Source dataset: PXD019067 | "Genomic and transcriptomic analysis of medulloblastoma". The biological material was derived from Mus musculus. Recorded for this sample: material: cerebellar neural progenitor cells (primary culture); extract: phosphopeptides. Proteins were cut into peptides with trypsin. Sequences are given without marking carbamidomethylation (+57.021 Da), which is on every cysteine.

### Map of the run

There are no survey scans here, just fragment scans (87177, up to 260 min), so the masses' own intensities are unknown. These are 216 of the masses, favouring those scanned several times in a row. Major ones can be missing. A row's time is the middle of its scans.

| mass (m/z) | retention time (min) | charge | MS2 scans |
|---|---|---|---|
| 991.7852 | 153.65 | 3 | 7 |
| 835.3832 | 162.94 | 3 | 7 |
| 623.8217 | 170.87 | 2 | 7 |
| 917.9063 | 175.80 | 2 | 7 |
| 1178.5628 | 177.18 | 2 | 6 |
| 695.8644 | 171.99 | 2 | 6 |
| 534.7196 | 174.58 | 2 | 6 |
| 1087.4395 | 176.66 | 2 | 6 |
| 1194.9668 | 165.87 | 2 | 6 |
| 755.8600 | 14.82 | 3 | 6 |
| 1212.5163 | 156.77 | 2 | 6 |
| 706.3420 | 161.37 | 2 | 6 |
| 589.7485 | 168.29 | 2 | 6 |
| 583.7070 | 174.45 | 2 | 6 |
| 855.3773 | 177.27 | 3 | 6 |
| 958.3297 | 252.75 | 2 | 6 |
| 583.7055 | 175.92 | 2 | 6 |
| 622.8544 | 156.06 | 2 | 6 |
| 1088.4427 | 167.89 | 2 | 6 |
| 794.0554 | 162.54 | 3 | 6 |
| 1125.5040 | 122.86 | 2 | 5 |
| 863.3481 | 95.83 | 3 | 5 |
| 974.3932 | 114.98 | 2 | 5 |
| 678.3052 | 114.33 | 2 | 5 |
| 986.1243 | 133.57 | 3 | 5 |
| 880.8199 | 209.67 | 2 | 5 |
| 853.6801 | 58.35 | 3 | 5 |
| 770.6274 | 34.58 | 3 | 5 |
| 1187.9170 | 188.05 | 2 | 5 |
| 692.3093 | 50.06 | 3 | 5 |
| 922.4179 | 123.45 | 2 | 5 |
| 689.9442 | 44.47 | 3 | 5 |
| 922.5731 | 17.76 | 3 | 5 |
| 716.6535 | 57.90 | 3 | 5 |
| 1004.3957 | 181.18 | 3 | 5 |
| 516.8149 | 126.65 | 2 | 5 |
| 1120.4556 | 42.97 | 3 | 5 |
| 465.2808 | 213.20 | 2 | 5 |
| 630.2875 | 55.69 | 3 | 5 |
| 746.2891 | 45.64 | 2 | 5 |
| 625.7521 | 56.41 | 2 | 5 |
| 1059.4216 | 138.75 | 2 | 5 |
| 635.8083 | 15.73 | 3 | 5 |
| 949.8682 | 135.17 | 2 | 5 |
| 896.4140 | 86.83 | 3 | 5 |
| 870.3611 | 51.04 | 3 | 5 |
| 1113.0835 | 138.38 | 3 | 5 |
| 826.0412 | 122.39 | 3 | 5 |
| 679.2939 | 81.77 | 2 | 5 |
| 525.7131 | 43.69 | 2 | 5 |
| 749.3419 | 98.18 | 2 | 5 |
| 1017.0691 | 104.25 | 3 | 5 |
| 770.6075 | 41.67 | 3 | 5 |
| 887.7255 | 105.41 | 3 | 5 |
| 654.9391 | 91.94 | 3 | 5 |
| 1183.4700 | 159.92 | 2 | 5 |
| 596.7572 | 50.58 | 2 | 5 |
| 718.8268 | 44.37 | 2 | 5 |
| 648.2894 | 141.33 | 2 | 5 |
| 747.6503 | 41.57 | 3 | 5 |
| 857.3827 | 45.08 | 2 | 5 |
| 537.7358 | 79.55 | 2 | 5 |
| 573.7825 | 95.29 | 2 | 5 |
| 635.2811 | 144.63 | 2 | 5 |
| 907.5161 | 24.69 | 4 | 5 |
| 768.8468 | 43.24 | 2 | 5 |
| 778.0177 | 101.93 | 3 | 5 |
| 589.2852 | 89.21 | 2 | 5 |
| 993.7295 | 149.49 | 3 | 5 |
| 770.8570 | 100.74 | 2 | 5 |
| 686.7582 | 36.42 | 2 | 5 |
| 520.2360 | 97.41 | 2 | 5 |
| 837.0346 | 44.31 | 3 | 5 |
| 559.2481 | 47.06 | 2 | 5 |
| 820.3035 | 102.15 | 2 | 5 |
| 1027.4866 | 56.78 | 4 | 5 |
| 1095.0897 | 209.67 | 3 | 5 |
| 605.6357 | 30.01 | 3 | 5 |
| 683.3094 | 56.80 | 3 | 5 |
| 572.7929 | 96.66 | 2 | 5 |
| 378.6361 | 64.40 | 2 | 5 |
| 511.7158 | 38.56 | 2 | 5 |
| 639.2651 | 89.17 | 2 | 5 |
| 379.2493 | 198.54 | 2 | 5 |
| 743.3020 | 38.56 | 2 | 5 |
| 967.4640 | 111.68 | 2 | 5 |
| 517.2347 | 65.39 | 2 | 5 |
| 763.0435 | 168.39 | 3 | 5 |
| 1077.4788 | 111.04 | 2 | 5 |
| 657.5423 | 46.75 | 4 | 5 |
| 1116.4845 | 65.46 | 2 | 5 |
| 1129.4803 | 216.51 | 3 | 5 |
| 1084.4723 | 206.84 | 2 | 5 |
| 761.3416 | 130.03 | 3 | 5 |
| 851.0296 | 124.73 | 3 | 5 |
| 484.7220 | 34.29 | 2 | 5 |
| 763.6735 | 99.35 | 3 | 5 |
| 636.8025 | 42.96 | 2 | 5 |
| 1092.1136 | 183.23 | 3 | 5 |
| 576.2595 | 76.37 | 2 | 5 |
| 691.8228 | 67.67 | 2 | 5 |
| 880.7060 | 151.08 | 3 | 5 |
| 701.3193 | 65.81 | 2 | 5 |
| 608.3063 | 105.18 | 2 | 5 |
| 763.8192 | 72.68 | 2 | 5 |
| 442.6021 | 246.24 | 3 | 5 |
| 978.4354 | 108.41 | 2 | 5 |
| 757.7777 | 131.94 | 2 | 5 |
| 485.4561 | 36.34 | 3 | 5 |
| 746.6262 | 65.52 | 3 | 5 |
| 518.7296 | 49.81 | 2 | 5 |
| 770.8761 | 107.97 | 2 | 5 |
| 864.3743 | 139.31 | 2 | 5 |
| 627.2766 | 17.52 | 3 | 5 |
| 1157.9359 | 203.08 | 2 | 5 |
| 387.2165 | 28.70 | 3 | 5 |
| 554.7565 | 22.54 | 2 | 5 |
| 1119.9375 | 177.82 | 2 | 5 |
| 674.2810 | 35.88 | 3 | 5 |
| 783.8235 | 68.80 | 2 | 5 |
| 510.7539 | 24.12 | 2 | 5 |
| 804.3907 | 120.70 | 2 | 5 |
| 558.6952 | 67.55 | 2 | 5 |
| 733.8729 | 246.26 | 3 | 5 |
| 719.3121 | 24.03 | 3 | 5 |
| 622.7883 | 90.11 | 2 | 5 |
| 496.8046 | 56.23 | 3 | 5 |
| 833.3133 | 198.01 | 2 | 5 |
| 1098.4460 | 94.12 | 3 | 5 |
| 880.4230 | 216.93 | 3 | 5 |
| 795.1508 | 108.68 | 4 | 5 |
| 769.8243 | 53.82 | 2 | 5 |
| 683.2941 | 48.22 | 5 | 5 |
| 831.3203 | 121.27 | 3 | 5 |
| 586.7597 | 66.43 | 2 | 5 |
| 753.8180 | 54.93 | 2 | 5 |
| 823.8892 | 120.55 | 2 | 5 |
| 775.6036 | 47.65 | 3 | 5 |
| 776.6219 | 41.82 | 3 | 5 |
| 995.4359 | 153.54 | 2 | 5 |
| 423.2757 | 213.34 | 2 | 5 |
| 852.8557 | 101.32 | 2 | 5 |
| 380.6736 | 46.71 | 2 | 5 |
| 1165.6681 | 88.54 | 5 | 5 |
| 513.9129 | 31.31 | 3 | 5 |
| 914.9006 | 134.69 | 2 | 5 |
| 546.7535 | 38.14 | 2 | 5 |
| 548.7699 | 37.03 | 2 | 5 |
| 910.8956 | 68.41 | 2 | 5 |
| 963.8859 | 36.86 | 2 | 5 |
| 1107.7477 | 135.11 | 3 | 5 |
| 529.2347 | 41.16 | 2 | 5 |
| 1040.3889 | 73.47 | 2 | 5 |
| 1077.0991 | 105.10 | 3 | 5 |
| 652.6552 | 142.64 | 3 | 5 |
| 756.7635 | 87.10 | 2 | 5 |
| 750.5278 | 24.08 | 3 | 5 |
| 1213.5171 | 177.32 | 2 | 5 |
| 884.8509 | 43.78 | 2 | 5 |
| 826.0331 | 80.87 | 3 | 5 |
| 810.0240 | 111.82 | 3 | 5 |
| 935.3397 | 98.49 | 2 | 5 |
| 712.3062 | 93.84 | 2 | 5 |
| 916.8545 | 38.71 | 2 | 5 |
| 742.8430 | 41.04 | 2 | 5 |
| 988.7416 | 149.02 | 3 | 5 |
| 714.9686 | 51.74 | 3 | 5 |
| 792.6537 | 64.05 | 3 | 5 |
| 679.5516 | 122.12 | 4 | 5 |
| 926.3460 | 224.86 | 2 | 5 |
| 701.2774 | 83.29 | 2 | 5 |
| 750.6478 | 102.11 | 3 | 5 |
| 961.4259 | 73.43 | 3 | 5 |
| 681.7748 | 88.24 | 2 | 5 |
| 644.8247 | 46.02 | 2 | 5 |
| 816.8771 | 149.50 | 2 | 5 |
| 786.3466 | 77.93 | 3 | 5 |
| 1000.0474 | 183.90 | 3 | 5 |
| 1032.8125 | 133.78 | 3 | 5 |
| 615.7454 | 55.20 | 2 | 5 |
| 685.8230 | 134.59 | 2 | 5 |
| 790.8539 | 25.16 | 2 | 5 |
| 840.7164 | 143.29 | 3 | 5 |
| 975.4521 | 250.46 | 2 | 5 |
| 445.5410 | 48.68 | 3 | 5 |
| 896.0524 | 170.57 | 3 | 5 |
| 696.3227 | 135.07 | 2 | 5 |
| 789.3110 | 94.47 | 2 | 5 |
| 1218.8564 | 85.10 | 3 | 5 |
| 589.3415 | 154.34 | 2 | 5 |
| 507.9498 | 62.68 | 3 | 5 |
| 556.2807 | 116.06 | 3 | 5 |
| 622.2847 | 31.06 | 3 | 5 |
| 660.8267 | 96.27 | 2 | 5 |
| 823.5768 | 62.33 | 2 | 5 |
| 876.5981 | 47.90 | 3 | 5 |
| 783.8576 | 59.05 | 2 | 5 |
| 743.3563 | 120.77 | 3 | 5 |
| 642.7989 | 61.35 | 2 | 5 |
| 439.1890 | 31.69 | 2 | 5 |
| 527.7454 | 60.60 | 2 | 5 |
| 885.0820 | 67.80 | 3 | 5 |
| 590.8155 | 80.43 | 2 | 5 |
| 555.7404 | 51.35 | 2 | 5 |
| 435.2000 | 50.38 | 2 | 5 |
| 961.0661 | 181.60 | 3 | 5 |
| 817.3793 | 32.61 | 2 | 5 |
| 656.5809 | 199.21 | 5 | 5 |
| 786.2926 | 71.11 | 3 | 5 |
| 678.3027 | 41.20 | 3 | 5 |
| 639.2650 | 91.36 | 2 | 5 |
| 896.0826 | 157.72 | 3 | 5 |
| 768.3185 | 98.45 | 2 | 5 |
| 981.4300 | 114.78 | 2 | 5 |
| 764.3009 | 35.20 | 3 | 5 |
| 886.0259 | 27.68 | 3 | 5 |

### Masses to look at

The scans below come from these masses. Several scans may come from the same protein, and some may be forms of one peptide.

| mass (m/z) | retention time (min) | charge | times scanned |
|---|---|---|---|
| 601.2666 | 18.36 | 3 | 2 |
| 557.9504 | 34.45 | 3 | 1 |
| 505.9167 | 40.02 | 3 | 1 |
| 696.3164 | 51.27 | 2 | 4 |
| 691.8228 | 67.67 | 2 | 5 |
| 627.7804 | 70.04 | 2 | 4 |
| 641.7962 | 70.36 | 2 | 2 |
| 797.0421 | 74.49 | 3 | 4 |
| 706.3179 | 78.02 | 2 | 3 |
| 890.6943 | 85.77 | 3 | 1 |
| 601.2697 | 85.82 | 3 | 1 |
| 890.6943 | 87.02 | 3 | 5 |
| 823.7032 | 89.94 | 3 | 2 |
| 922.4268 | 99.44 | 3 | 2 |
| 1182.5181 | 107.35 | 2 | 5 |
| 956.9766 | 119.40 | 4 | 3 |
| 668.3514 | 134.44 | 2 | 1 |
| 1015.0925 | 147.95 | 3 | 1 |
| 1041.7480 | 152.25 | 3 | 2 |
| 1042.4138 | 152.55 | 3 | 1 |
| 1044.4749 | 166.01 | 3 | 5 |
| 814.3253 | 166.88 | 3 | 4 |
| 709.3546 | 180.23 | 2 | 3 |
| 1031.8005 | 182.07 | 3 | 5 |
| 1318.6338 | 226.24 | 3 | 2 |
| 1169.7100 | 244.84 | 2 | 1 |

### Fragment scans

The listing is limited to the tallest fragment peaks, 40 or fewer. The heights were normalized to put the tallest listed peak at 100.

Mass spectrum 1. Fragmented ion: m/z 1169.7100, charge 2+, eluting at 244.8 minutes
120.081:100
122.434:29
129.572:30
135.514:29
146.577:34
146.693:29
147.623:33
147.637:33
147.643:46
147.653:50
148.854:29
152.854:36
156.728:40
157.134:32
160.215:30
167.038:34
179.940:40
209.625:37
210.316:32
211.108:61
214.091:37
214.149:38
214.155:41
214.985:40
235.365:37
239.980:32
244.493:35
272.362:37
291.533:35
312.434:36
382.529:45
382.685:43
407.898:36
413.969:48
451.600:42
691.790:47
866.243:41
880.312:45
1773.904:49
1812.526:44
Peak annotations: none
Sequence: not identified

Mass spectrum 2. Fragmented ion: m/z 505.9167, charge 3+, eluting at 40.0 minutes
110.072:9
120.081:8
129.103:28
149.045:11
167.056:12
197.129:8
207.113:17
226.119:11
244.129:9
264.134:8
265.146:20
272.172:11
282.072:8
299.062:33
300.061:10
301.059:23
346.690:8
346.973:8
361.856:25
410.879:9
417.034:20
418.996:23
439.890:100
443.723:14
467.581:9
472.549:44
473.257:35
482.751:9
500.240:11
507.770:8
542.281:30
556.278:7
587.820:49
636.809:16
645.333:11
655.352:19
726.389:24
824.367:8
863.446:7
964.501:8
Peak annotations:
y2 +PR 272.172
y7 824.367
y11(2+) 636.809
b2 +KD 244.129
b6(2+) 346.690
y6-H3PO4 655.352
y7-H3PO4 726.389
y8-H3PO4 863.446
y9-H3PO4 964.501
y9-H3PO4(2+) 482.751
y11-H3PO4(2+) 587.820
y12-H3PO4(2+) 645.333
b2-H2O 226.119
parent-H3PO4(3+) 473.257
parent-NH3(3+) 500.240
immonium H 110.072
Sequence: KDPLTHAS[Phospho]NSLPR, probability 90% or KDPLTHASNS[Phospho]LPR, probability 5%
The fragments leave the site open.
Protein: Spastin (Spast, Q9QYY8)

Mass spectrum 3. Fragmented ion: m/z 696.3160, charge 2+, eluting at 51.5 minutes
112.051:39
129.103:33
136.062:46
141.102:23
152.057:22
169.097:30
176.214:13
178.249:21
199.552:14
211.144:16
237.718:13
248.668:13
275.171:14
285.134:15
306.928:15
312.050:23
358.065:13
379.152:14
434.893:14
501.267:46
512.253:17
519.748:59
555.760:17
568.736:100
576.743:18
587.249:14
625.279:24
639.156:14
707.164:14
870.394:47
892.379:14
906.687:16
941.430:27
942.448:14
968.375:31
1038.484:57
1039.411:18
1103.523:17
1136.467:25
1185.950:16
Peak annotations:
y3 +GAK 275.171
y5 +PE 501.267
y10 968.375
y11 +A 1039.411
y12 +P 1136.467
y12(2+) 568.736
y13(2+) +L 625.279
y1-H2O 129.103
y10-H3PO4 870.394
y11-H3PO4 941.430
y12-H3PO4 1038.484
y12-H3PO4(2+) 519.748
internal PA-CO 141.102
internal PA 169.097
internal LP 211.144
Sequence: AALPAGEGGS[Phospho]PEGAK, probability 90%
Protein: Amphiphysin (Amph, Q7TQF7)

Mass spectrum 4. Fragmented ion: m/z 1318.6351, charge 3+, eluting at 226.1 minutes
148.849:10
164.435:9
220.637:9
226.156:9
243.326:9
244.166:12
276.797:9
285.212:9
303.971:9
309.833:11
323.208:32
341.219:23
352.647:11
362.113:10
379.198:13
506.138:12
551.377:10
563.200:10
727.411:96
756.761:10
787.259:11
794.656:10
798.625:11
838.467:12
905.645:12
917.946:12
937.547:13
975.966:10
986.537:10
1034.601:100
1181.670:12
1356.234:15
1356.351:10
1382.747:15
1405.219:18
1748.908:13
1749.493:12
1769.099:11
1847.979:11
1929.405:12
Peak annotations:
y8 727.411
y10 +PL 937.547
y11 +P 1034.601
y12 +F 1181.670
y14 +SN 1382.747
y27(2+) 1405.219
y27-H3PO4(2+) 1356.234
internal PK 226.156
internal PPK 323.208
internal PPS[Phospho] 362.113
Sequence: FTSSQTQS[Phospho]PTPPKPPS[Phospho]PSFELGLSNFPPLPGAAGNLK, probability 20% or FTS[Phospho]SQTQSPTPPKPPS[Phospho]PSFELGLSNFPPLPGAAGNLK, probability 5% or FTSS[Phospho]QTQSPTPPKPPS[Phospho]PSFELGLSNFPPLPGAAGNLK, probability 5% or FTSSQTQS[Phospho]PTPPKPPSPS[Phospho]FELGLSNFPPLPGAAGNLK, probability 5% or anything else, probability 65%
The fragments leave the site open.
Protein: La-related protein 4B (Larp4b, Q6A0A2), if the peptide is right

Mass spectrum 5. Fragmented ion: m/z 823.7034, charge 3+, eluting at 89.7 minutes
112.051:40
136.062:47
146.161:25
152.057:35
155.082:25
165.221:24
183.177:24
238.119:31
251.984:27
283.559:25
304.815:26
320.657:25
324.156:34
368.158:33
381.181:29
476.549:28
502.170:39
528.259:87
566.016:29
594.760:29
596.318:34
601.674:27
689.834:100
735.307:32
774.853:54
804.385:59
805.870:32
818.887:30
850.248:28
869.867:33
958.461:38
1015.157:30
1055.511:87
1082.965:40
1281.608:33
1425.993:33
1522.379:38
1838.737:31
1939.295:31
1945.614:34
Peak annotations:
y8 804.385
y10 +GP 958.461
y11 +P 1055.511
y11(2+) 528.259
y13 +PE 1281.608
y14(2+) +P 689.834
internal PPE 324.156
Sequence: SSGTAPAPAS[Phospho]PSPPEPGPGGEAESVR, probability 20% or S[Phospho]SGTAPAPASPSPPEPGPGGEAESVR, probability 20% or SSGTAPAPASPS[Phospho]PPEPGPGGEAESVR, probability 10% or SS[Phospho]GTAPAPASPSPPEPGPGGEAESVR, probability 5% or anything else, probability 45%
The fragments leave the site open.
Protein: Spastin (Spast, Q9QYY8), if the peptide is right

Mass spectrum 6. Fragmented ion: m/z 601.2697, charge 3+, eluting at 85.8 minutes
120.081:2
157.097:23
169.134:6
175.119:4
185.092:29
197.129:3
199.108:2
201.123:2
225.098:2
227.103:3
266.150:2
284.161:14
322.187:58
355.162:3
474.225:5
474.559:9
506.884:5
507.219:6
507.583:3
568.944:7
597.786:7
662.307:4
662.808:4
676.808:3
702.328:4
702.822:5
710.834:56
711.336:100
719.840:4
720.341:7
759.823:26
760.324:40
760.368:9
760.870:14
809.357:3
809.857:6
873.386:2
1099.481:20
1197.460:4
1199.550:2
Peak annotations:
y1 +R 175.119
y2 +F 322.187
y11(2+) 759.823
y11(3+) 506.884
y12(2+) +V 809.357
b2 +SP 185.092
b3 +V 284.161
y9-H3PO4(2+) 597.786
y10-H3PO4(2+) 662.307
y11-H3PO4(2+) 710.834
y12-H3PO4(2+) 760.368
b3-H2O 266.150
a2 157.097
internal PV-CO 169.134
internal PV 197.129
internal PE-CO 199.108
internal PE 227.103
internal PEQ 355.162
immonium F 120.081
y11(3+) 13C 507.219
y10-H3PO4(2+) 13C 662.808
y11(2+) 13C 760.324
y12-H3PO4(2+) 13C 760.870
y12(2+) 13C 809.857
Sequence: SPVPEQFQS[Phospho]REDFR, probability 90%
Protein: SH3 domain-binding protein 4 (Sh3bp4, Q921I6)

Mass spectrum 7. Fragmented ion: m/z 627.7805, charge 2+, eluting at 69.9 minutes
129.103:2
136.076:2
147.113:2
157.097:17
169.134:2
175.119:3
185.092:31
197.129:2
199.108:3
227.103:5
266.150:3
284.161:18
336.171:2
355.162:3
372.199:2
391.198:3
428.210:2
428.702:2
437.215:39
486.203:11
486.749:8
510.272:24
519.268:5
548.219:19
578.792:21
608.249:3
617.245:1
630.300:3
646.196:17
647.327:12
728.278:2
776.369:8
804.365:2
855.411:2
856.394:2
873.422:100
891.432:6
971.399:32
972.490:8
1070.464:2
Relative to scan 6, this peptide measures about 547.24 Da lighter. Shared peaks include scan 6's b2, b3 and y1. Shifted by that mass, divided by the ion's charge: that scan's y11(2+) to 486.203 (y7(2+) here).
Peak annotations:
y1 +R 175.119
y4 +FQS[Phospho] 617.245
y7 +PEQ 971.399
y7(2+) 486.203
y8 +V 1070.464
b2 +SP 185.092
b3 +V 284.161
y3-H3PO4 372.199
y4-H3PO4 519.268
y5-H3PO4 647.327
y5-NH3 728.278
y6-H3PO4 776.369
y7-H3PO4 873.422
y7-H3PO4(2+) 437.215
y8-H3PO4 972.490
y8-H3PO4(2+) 486.749
b3-H2O 266.150
a2 157.097
parent-H3PO4(2+) 578.792
internal PV-CO 169.134
internal PV 197.129
internal PE-CO 199.108
internal PE 227.103
internal PEQ 355.162
Sequence: SPVPEQFQS[Phospho]R, probability 99%
Protein: SH3 domain-binding protein 4 (Sh3bp4, Q921I6)

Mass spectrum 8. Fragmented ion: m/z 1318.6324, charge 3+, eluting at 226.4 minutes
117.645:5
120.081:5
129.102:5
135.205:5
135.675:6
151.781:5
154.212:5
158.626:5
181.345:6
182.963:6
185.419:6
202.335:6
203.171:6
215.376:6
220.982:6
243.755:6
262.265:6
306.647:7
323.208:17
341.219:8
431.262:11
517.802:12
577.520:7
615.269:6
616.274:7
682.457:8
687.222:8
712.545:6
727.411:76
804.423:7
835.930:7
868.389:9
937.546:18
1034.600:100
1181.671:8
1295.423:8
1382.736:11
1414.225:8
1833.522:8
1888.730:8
Peak annotations: none
Sequence: not identified

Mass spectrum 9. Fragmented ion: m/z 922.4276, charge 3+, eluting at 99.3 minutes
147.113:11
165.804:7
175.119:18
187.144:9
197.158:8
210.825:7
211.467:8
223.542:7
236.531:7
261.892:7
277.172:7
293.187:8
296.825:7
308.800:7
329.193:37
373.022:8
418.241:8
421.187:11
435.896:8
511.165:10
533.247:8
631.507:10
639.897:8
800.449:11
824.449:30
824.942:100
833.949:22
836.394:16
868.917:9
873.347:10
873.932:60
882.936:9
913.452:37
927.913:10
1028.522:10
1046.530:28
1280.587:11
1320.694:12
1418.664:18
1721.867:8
Peak annotations:
y1 +K 147.113
y4 +CGG 421.187
y9 836.394
y11 +PL 1046.530
b6 533.247
b10 913.452
y11-H2O 1028.522
Sequence: GGPPSHPSPVPPSSSSPS[Phospho]PLGGSTLCGGK, probability 30% or GGPPSHPSPVPPSSSS[Phospho]PSPLGGSTLCGGK, probability 20% or GGPPSHPSPVPPSSS[Phospho]SPSPLGGSTLCGGK, probability 5% or anything else, probability 45%
The fragments leave the site open.
Protein: Transcription initiation factor TFIID subunit 6 (Taf6, Q62311), if the peptide is right

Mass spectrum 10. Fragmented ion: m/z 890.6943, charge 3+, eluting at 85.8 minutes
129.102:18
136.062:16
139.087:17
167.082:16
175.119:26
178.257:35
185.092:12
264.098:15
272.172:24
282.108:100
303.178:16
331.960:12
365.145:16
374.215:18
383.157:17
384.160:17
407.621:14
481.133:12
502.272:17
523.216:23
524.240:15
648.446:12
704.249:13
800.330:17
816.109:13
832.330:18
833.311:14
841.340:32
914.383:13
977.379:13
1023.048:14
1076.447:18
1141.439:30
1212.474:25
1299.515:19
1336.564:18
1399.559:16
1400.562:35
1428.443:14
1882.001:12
Peak annotations:
y1 +R 175.119
y2 +Q 303.178
y3 +A 374.215
y4 +Q 502.272
Sequence: RPS[Phospho]PDDDLTDEDNDDM[Oxidation]QLQAQR, probability 80% or RPSPDDDLT[Phospho]DEDNDDM[Oxidation]QLQAQR, probability 10%
The fragments leave the site open.
Protein: E3 ubiquitin-protein ligase NEDD4 (Nedd4, P46935)

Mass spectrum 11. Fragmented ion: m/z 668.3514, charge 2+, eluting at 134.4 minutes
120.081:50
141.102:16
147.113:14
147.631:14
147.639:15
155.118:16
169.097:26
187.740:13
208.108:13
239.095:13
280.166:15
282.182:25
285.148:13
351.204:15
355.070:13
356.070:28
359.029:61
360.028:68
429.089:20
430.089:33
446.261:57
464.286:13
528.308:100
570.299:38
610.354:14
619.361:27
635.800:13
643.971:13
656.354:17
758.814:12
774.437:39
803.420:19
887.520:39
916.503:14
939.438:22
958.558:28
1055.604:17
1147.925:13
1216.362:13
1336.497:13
Peak annotations:
y1 +K 147.113
y4 +PTT 446.261
y7 +TQV 774.437
y8 +L 887.520
y9 +A 958.558
y10 +P 1055.604
y10(2+) 528.308
b3-H3PO4 280.166
b4-H3PO4 351.204
b5-H3PO4 464.286
parent-H3PO4(2+) 619.361
internal LPA 282.182
internal PALTQV 610.354
Sequence: S[Phospho]LPALTQVPTTK, probability 99%
Protein: La-related protein 4B (Larp4b, Q6A0A2)

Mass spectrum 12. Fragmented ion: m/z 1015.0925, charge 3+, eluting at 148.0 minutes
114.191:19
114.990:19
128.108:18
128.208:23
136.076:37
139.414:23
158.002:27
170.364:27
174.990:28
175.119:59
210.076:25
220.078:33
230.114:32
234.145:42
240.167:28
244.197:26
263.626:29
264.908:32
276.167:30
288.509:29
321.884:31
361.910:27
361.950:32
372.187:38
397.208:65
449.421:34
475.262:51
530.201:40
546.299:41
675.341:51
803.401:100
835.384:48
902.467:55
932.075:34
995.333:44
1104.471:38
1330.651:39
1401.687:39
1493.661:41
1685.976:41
Peak annotations:
y1 +R 175.119
y2 +T 276.167
y4 +AQ 475.262
y5 +A 546.299
y6 +E 675.341
y7 +Q 803.401
y8 +V 902.467
y13 1493.661
internal AAQT 372.187
Sequence: EAEESAVCAVEDMECSDTQVQEAAQTR, probability 90%
Protein: Serine/threonine-protein kinase VRK1 (Vrk1, Q80X41)

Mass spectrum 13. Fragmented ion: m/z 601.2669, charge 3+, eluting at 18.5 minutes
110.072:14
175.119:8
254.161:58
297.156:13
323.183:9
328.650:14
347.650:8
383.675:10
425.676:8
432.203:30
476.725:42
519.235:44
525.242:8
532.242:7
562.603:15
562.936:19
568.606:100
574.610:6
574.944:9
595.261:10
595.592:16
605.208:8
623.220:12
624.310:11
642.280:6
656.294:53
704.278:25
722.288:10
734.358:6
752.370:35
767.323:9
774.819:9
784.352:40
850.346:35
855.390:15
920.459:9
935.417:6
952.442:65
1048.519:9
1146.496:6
Peak annotations:
y1 +R 175.119
y3 +PC 432.203
y4 +S 519.235
y5 +H 656.294
y5(2+) 328.650
y6 +Q 784.352
y7 +A 855.390
y8 +P 952.442
y8(2+) 476.725
y13(2+) 774.819
b2 +RP 254.161
b5 +S[Phospho]DS 623.220
b6 +V 722.288
b7 +Q 850.346
b7(2+) 425.676
b10 +PAQ 1146.496
b11(2+) +H 642.280
y6-NH3 767.323
y6-H2O(2+) 383.675
y8-NH3 935.417
y9-NH3(2+) 532.242
b3-H3PO4 323.183
b5-H3PO4 525.242
b5-H2O 605.208
b6-H3PO4 624.310
b6-H2O 704.278
b7-H3PO4 752.370
b9-H3PO4 920.459
b10-H3PO4 1048.519
parent-H3PO4(3+) 568.606
parent-H2O(3+) 595.261
parent-NH3(3+) 595.592
internal QPA 297.156
immonium H 110.072
Sequence: RPS[Phospho]DSVQPAQHSPCR, probability 98%
Protein: Rhotekin (Rtkn, Q8C6B2)

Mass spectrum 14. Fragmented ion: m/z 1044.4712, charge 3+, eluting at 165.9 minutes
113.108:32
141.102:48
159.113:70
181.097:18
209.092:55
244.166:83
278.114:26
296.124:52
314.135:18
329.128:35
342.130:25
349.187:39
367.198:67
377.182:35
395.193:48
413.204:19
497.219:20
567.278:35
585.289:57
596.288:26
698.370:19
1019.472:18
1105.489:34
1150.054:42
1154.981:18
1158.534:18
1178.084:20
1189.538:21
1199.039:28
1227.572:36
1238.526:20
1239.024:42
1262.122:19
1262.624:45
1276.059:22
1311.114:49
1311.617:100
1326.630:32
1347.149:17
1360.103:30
Peak annotations:
y2 +PK 244.166
y5 +PED 585.289
y6 +L 698.370
y22(2+) 1276.059
y24(2+) +PA 1360.103
b3 +EPS 314.135
b4 +V 413.204
y5-H2O 567.278
y24-H3PO4(2+) 1311.114
b2-H2O 209.092
b3-H2O 296.124
b4-H2O 395.193
internal APC 329.128
internal PED 342.130
internal SAAF 377.182
internal PAPCA 497.219
internal PAPCAV 596.288
y24-H3PO4(2+) 13C 1311.617
Sequence: EPSVPAPCAVSAAFERS[Phospho]PS[Phospho]PVHLPEDPK, probability 40% or EPSVPAPCAVS[Phospho]AAFERS[Phospho]PSPVHLPEDPK, probability 10% or EPSVPAPCAVS[Phospho]AAFERSPS[Phospho]PVHLPEDPK, probability 10% or anything else, probability 40%
The fragments leave the site open.
Protein: La-related protein 4B (Larp4b, Q6A0A2), if the peptide is right

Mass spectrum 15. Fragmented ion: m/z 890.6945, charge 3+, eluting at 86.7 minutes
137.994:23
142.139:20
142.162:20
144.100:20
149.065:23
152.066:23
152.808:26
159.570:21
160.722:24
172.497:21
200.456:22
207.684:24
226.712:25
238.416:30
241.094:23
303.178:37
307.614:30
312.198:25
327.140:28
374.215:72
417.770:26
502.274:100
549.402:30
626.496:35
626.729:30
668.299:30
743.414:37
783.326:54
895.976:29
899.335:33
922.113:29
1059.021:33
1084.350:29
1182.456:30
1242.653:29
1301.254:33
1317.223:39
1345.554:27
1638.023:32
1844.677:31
Peak annotations:
y2 +QR 303.178
y3 +A 374.215
y4 +Q 502.274
y6 +QL 743.414
b6 668.299
b7 +D 783.326
Sequence: RPSPDDDLT[Phospho]DEDNDDM[Oxidation]QLQAQR, probability 90%
Protein: E3 ubiquitin-protein ligase NEDD4 (Nedd4, P46935)

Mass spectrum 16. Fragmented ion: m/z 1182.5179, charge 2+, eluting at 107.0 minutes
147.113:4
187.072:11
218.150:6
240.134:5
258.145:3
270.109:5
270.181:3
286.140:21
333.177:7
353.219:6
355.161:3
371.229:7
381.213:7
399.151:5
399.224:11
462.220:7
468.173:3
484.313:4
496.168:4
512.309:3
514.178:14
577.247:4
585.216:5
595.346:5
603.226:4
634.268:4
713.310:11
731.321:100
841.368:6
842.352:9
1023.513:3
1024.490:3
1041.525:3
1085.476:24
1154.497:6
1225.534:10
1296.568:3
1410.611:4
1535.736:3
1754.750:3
Peak annotations:
y1 +K 147.113
y2 +A 218.150
y3 +D 333.177
y4 +E 462.220
y5 +D 577.247
y6 +G 634.268
y7 +P 731.321
y10 +PEQ 1085.476
b2 +EG 187.072
b3 +V 286.140
b4 +I 399.224
b5 +L 512.309
b10 1041.525
y7-H2O 713.310
y8-H2O 841.368
y8-NH3 842.352
y11-H3PO4 1154.497
y12-H3PO4 1225.534
y13-H3PO4 1296.568
y14-H3PO4 1410.611
y17-H3PO4 1754.750
b4-H2O 381.213
b6-H2O 595.346
b10-H2O 1023.513
b10-NH3 1024.490
b15-H3PO4 1535.736
a3 258.145
a4 371.229
a5 484.313
internal PGD 270.109
internal GVI 270.181
internal PEQ 355.161
internal PGDE 399.151
internal PGDED 514.178
internal PGDEDA 585.216
Sequence: EGVILTNENAAS[Phospho]PEQPGDEDAK, probability 99%
Protein: RNA cytosine C(5)-methyltransferase NSUN2 (Nsun2, Q1HFZ0)

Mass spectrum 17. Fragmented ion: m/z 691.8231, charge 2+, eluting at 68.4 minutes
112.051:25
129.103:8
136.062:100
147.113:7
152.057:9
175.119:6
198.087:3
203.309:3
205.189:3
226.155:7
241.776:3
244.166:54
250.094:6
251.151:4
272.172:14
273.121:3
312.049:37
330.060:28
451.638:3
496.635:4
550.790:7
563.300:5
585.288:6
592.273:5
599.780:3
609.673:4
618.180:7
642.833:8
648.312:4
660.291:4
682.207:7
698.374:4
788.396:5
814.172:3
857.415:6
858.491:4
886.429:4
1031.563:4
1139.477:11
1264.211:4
Peak annotations:
y1 +K 147.113
y2 +P 244.166
y5 +PED 585.288
y6 +L 698.374
y9 +PVH 1031.563
y10(2+) +S[Phospho] 599.780
y11(2+) +P 648.312
b10 1139.477
y1-H2O 129.103
y2-H2O 226.155
y10-H3PO4(2+) 550.790
parent-H3PO4(2+) 642.833
Sequence: SPS[Phospho]PVHLPEDPK, probability 98%
Protein: La-related protein 4B (Larp4b, Q6A0A2)

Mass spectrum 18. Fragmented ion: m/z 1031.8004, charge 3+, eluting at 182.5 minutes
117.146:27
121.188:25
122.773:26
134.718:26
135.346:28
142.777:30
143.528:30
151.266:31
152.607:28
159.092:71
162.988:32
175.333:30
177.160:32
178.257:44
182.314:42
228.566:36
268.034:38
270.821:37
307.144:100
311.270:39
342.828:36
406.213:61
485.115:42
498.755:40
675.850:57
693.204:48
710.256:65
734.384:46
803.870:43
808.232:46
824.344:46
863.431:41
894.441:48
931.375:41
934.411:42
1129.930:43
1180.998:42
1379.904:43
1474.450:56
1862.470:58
Peak annotations:
y2 +CK 307.144
y3 +V 406.213
y6 +TNI 734.384
y7 +E 863.431
y16(2+) 894.441
b5 693.204
b6 +D 808.232
b6-H3PO4 710.256
immonium W 159.092
Sequence: S[Phospho]CHDLDLLGQSPGWGQTQAVETNIVCK, probability 90%
Protein: SH3 domain-binding protein 4 (Sh3bp4, Q921I6)

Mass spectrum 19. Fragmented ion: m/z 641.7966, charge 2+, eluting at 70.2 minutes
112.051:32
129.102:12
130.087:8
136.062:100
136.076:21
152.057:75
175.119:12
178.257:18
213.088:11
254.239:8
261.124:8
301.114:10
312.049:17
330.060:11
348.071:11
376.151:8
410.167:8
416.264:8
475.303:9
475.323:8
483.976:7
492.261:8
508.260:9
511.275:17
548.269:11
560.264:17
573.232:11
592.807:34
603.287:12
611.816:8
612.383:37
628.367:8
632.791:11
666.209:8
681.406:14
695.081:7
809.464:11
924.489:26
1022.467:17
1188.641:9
Peak annotations:
y1 +R 175.119
y3 +LQ 416.264
y5 +PV 612.383
y8 +DQS[Phospho] 1022.467
y9(2+) +P 560.264
b2 +YP 261.124
b3 +D 376.151
y6-H3PO4 681.406
y7-H3PO4 809.464
y8-H3PO4 924.489
y9-H3PO4(2+) 511.275
b5-H3PO4 573.232
parent-H3PO4(2+) 592.807
parent-H2O(2+) 632.791
immonium Y 136.076
Sequence: YPDQS[Phospho]PVLQR, probability 99%
Protein: Receptor-interacting serine/threonine-protein kinase 1 (Ripk1, Q60855)

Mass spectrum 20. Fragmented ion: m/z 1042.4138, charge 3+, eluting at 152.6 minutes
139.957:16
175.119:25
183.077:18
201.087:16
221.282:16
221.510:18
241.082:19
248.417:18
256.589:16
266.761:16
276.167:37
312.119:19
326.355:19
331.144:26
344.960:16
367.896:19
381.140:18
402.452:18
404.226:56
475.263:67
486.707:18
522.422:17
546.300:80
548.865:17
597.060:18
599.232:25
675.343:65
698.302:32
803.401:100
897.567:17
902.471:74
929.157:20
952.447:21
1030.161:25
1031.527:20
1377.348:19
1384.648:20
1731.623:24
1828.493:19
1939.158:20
Peak annotations:
y1 +R 175.119
y2 +T 276.167
y3 +Q 404.226
y4 +A 475.263
y5 +A 546.300
y6 +E 675.343
y7 +Q 803.401
y8 +V 902.471
b2 +EA 201.087
b2-H2O 183.077
b3-H2O 312.119
b6-H2O 599.232
b7-H2O 698.302
internal AVC 331.144
Sequence: EAEESAVCAVEDMECS[Phospho]DTQVQEAAQTR isolated at M+2, probability 35% or EAEES[Phospho]AVCAVEDMECSDTQVQEAAQTR isolated at M+2, probability 20% or EAEESAVCAVEDMECSDT[Phospho]QVQEAAQTR isolated at M+2, probability 15% or EAEES[Phospho]AVCAVEDMECSDTQ[Deamidated]VQEAAQTR isolated at M+1, probability 15%
Protein: Serine/threonine-protein kinase VRK1 (Vrk1, Q80X41)

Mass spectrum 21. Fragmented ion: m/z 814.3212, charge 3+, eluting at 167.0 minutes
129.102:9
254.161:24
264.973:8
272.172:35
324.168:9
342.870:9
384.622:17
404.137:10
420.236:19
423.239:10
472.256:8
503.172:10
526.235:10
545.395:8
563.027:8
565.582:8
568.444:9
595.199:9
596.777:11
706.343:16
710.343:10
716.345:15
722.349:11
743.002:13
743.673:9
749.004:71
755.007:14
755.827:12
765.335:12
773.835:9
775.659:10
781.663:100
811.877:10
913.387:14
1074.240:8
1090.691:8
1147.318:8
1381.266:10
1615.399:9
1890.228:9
Peak annotations: none
Sequence: no reliable match

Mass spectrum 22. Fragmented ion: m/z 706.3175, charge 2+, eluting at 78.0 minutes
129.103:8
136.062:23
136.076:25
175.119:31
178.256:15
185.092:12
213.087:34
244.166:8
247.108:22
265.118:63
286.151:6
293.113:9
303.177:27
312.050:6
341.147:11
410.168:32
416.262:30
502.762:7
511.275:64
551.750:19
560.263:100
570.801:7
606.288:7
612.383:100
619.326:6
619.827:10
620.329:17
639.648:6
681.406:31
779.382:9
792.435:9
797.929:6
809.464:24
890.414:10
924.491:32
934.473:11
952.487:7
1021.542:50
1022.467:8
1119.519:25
Against scan 19, the neutral mass is about 129.04 Da heavier. The peaks in common include that scan's y1, y3, y5, y8 and y9(2+).
Peak annotations:
y1 +R 175.119
y2 +Q 303.177
y3 +L 416.262
y5 +PV 612.383
y6 +S[Phospho] 779.382
y8 +DQ 1022.467
y9 +P 1119.519
y9(2+) 560.263
b2 +EY 293.113
y2-NH3 286.151
y6-H3PO4 681.406
y7-H3PO4 809.464
y7-NH3 890.414
y8-H3PO4 924.491
y9-H3PO4 1021.542
y9-H3PO4(2+) 511.275
y9-NH3(2+) 551.750
a2 265.118
internal PD-CO 185.092
internal PD 213.087
internal PDQ 341.147
immonium Y 136.076
Sequence: EYPDQS[Phospho]PVLQR, probability 99%
Protein: Receptor-interacting serine/threonine-protein kinase 1 (Ripk1, Q60855)

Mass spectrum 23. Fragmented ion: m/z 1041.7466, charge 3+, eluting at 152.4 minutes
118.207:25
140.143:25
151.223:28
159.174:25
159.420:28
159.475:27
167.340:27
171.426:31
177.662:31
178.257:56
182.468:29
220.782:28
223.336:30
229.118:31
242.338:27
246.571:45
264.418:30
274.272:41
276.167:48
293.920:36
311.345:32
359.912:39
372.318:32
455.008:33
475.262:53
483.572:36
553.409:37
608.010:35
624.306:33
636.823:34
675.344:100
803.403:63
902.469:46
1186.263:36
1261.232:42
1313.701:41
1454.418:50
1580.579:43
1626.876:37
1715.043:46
Peak annotations:
y2 +TR 276.167
y4 +AQ 475.262
y6 +EA 675.344
y7 +Q 803.403
y8 +V 902.469
Sequence: EAEES[Phospho]AVCAVEDMECSDTQVQEAAQTR, probability 35% or EAEESAVCAVEDMECS[Phospho]DTQVQEAAQTR, probability 20% or EAEESAVCAVEDMECSDT[Phospho]QVQEAAQTR, probability 5% or anything else, probability 40%
The fragments leave the site open.
Protein: Serine/threonine-protein kinase VRK1 (Vrk1, Q80X41), if the peptide is right

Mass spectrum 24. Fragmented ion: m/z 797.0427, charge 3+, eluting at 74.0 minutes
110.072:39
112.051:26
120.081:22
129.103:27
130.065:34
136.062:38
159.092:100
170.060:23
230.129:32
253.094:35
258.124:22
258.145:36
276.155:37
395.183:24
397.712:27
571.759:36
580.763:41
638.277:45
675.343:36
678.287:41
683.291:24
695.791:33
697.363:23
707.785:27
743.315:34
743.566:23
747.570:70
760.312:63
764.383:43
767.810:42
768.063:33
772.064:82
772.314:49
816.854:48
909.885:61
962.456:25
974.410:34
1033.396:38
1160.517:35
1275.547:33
Peak annotations: none
Sequence: unknown

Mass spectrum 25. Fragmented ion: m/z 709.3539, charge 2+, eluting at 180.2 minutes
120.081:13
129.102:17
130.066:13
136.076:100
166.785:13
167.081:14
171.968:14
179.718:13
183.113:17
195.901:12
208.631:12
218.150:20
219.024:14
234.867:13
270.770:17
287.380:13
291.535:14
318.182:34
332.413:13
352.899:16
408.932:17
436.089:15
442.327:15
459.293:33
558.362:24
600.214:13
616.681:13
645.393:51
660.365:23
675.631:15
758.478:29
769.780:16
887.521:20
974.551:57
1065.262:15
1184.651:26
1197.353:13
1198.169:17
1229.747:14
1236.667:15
Peak annotations:
y2 +AK 218.150
y4 +LQ 459.293
y5 +V 558.362
y6 +S 645.393
y7 +L 758.478
y8 +E 887.521
y9 +S 974.551
y1-H2O 129.102
parent-H3PO4(2+) 660.365
immonium Y 136.076
Sequence: YS[Phospho]LSELSVLQAK, probability 90% or Y[Phospho]SLSELSVLQAK, probability 5%
The fragments leave the site open.
Protein: SH3 domain-binding protein 4 (Sh3bp4, Q921I6)

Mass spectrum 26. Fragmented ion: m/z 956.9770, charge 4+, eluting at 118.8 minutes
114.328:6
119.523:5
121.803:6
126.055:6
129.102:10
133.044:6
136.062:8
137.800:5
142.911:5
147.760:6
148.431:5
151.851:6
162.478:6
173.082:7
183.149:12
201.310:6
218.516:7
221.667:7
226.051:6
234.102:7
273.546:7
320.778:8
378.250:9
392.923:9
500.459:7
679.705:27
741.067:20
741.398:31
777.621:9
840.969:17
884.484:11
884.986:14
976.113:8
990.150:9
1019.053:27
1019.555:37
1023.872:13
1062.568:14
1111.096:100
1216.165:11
Peak annotations:
y16(2+) 840.969
y17(2+) +S 884.484
y20(2+) +PTA 1019.053
y20(3+) 679.705
y21(2+) +S 1062.568
y22(2+) +P 1111.096
y22(3+) 741.067
y24(2+) +PL 1216.165
y22(3+) 13C 741.398
y17(2+) 13C 884.986
y20(2+) 13C 1019.555
Sequence: IAKTPS[Phospho]PPEEPS[Phospho]PLPSPTASPNHTLAPASPAPVRPR, probability 25% or IAKT[Phospho]PSPPEEPS[Phospho]PLPSPTASPNHTLAPASPAPVRPR, probability 20% or IAKT[Phospho]PS[Phospho]PPEEPSPLPSPTASPNHTLAPASPAPVRPR, probability 15% or anything else, probability 40%
The fragments leave the site open.
Protein: Amphiphysin (Amph, Q7TQF7), if the peptide is right

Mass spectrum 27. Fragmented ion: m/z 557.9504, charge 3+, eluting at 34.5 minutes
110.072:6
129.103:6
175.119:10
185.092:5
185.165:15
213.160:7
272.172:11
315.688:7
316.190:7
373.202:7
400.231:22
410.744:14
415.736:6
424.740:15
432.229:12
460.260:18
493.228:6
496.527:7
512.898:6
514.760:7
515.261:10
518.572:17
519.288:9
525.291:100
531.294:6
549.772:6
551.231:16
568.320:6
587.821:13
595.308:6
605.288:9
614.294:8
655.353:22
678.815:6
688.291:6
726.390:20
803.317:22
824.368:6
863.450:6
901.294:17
Relative to scan 2, the neutral mass is about 156.10 Da heavier. The peaks in common include that scan's y2 and y7. Shifted by that mass, divided by the ion's charge: scan 2's b2 to 400.231 (b3 here), b6(2+) to 424.740 (b7(2+) here).
Peak annotations:
y1 +R 175.119
y2 +P 272.172
y7 824.368
b3 +RKD 400.231
b7(2+) 424.740
b8(2+) +A 460.260
y5-H3PO4 568.320
y6-H3PO4 655.353
y7-H3PO4 726.390
y8-H3PO4 863.450
y8-H3PO4(2+) 432.229
y11-H3PO4(2+) 587.821
b7-H2O(2+) 415.736
b11-H3PO4(2+) 595.308
parent-H3PO4(3+) 525.291
immonium H 110.072
Sequence: RKDPLTHASNS[Phospho]LPR, probability 90% or RKDPLTHAS[Phospho]NSLPR, probability 5%
The fragments leave the site open.
Protein: Spastin (Spast, Q9QYY8)

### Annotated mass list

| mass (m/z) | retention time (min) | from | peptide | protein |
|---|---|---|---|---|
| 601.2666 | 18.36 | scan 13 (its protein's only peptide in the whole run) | RPS[Phospho]DSVQPAQHSPCR | Rtkn (rests on one peptide) |
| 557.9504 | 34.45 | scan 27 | RKDPLTHASNS[Phospho]LPR (site uncertain) | Spast |
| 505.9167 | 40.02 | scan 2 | KDPLTHAS[Phospho]NSLPR (site uncertain) | Spast |
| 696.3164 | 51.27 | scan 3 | AALPAGEGGS[Phospho]PEGAK | Amph |
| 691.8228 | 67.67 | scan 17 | SPS[Phospho]PVHLPEDPK | Larp4b |
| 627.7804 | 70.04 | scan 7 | SPVPEQFQS[Phospho]R | Sh3bp4 |
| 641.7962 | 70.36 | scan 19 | YPDQS[Phospho]PVLQR | Ripk1 |
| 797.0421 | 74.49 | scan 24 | unknown | - |
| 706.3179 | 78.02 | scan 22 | EYPDQS[Phospho]PVLQR | Ripk1 |
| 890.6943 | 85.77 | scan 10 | RPS[Phospho]PDDDLTDEDNDDM[Oxidation]QLQAQR (site uncertain) | Nedd4 |
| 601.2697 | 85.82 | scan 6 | SPVPEQFQS[Phospho]REDFR | Sh3bp4 |
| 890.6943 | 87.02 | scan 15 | RPSPDDDLT[Phospho]DEDNDDM[Oxidation]QLQAQR | Nedd4 |
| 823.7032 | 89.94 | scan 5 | SSGTAPAPAS[Phospho]PSPPEPGPGGEAESVR (only a guess) | Spast, if the peptide is right |
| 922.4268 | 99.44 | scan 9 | GGPPSHPSPVPPSSSSPS[Phospho]PLGGSTLCGGK (only a guess) | Taf6, if the peptide is right |
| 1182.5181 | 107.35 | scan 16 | EGVILTNENAAS[Phospho]PEQPGDEDAK | Nsun2 |
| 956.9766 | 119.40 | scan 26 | IAKTPS[Phospho]PPEEPS[Phospho]PLPSPTASPNHTLAPASPAPVRPR (only a guess) | Amph, if the peptide is right |
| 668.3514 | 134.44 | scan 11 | S[Phospho]LPALTQVPTTK | Larp4b |
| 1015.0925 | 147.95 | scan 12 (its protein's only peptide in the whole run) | EAEESAVCAVEDMECSDTQVQEAAQTR | Vrk1 (rests on one peptide) |
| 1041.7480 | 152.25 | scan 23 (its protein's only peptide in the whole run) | EAEES[Phospho]AVCAVEDMECSDTQVQEAAQTR (only a guess) | Vrk1, if the peptide is right (rests on one peptide) |
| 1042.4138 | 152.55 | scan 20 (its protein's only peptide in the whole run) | EAEESAVCAVEDMECS[Phospho]DTQVQEAAQTR isolated at M+2 (modification uncertain) | Vrk1 (rests on one peptide) |
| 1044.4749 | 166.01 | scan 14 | EPSVPAPCAVSAAFERS[Phospho]PS[Phospho]PVHLPEDPK (only a guess) | Larp4b, if the peptide is right |
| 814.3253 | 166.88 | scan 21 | unknown | - |
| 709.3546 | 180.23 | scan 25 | YS[Phospho]LSELSVLQAK (site uncertain) | Sh3bp4 |
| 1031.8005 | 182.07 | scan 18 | S[Phospho]CHDLDLLGQSPGWGQTQAVETNIVCK | Sh3bp4 |
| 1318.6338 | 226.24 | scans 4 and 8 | FTSSQTQS[Phospho]PTPPKPPS[Phospho]PSFELGLSNFPPLPGAAGNLK (only a guess) | Larp4b, if the peptide is right |
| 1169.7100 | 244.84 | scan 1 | unknown | - |

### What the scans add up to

- Scans 2 and 27: 2 peptides of Spastin (Spast, Q9QYY8). These scans cover residues 233-246 of its 614 residues. Scan 5 may belong here too.
- Scans 6, 7, 18 and 25: 4 peptides of SH3 domain-binding protein 4 (Sh3bp4, Q921I6). These scans cover residues 244-255, 270-283 and 295-321 of its 962 residues.
- Scans 11 and 17: 2 peptides of La-related protein 4B (Larp4b, Q6A0A2). These scans cover residues 41-52 and 601-612 of its 741 residues. Scans 4 and 14 may belong here too.
- Scans 19 and 22: 2 peptides of Receptor-interacting serine/threonine-protein kinase 1 (Ripk1, Q60855). These scans cover residues 308-318 of its 656 residues.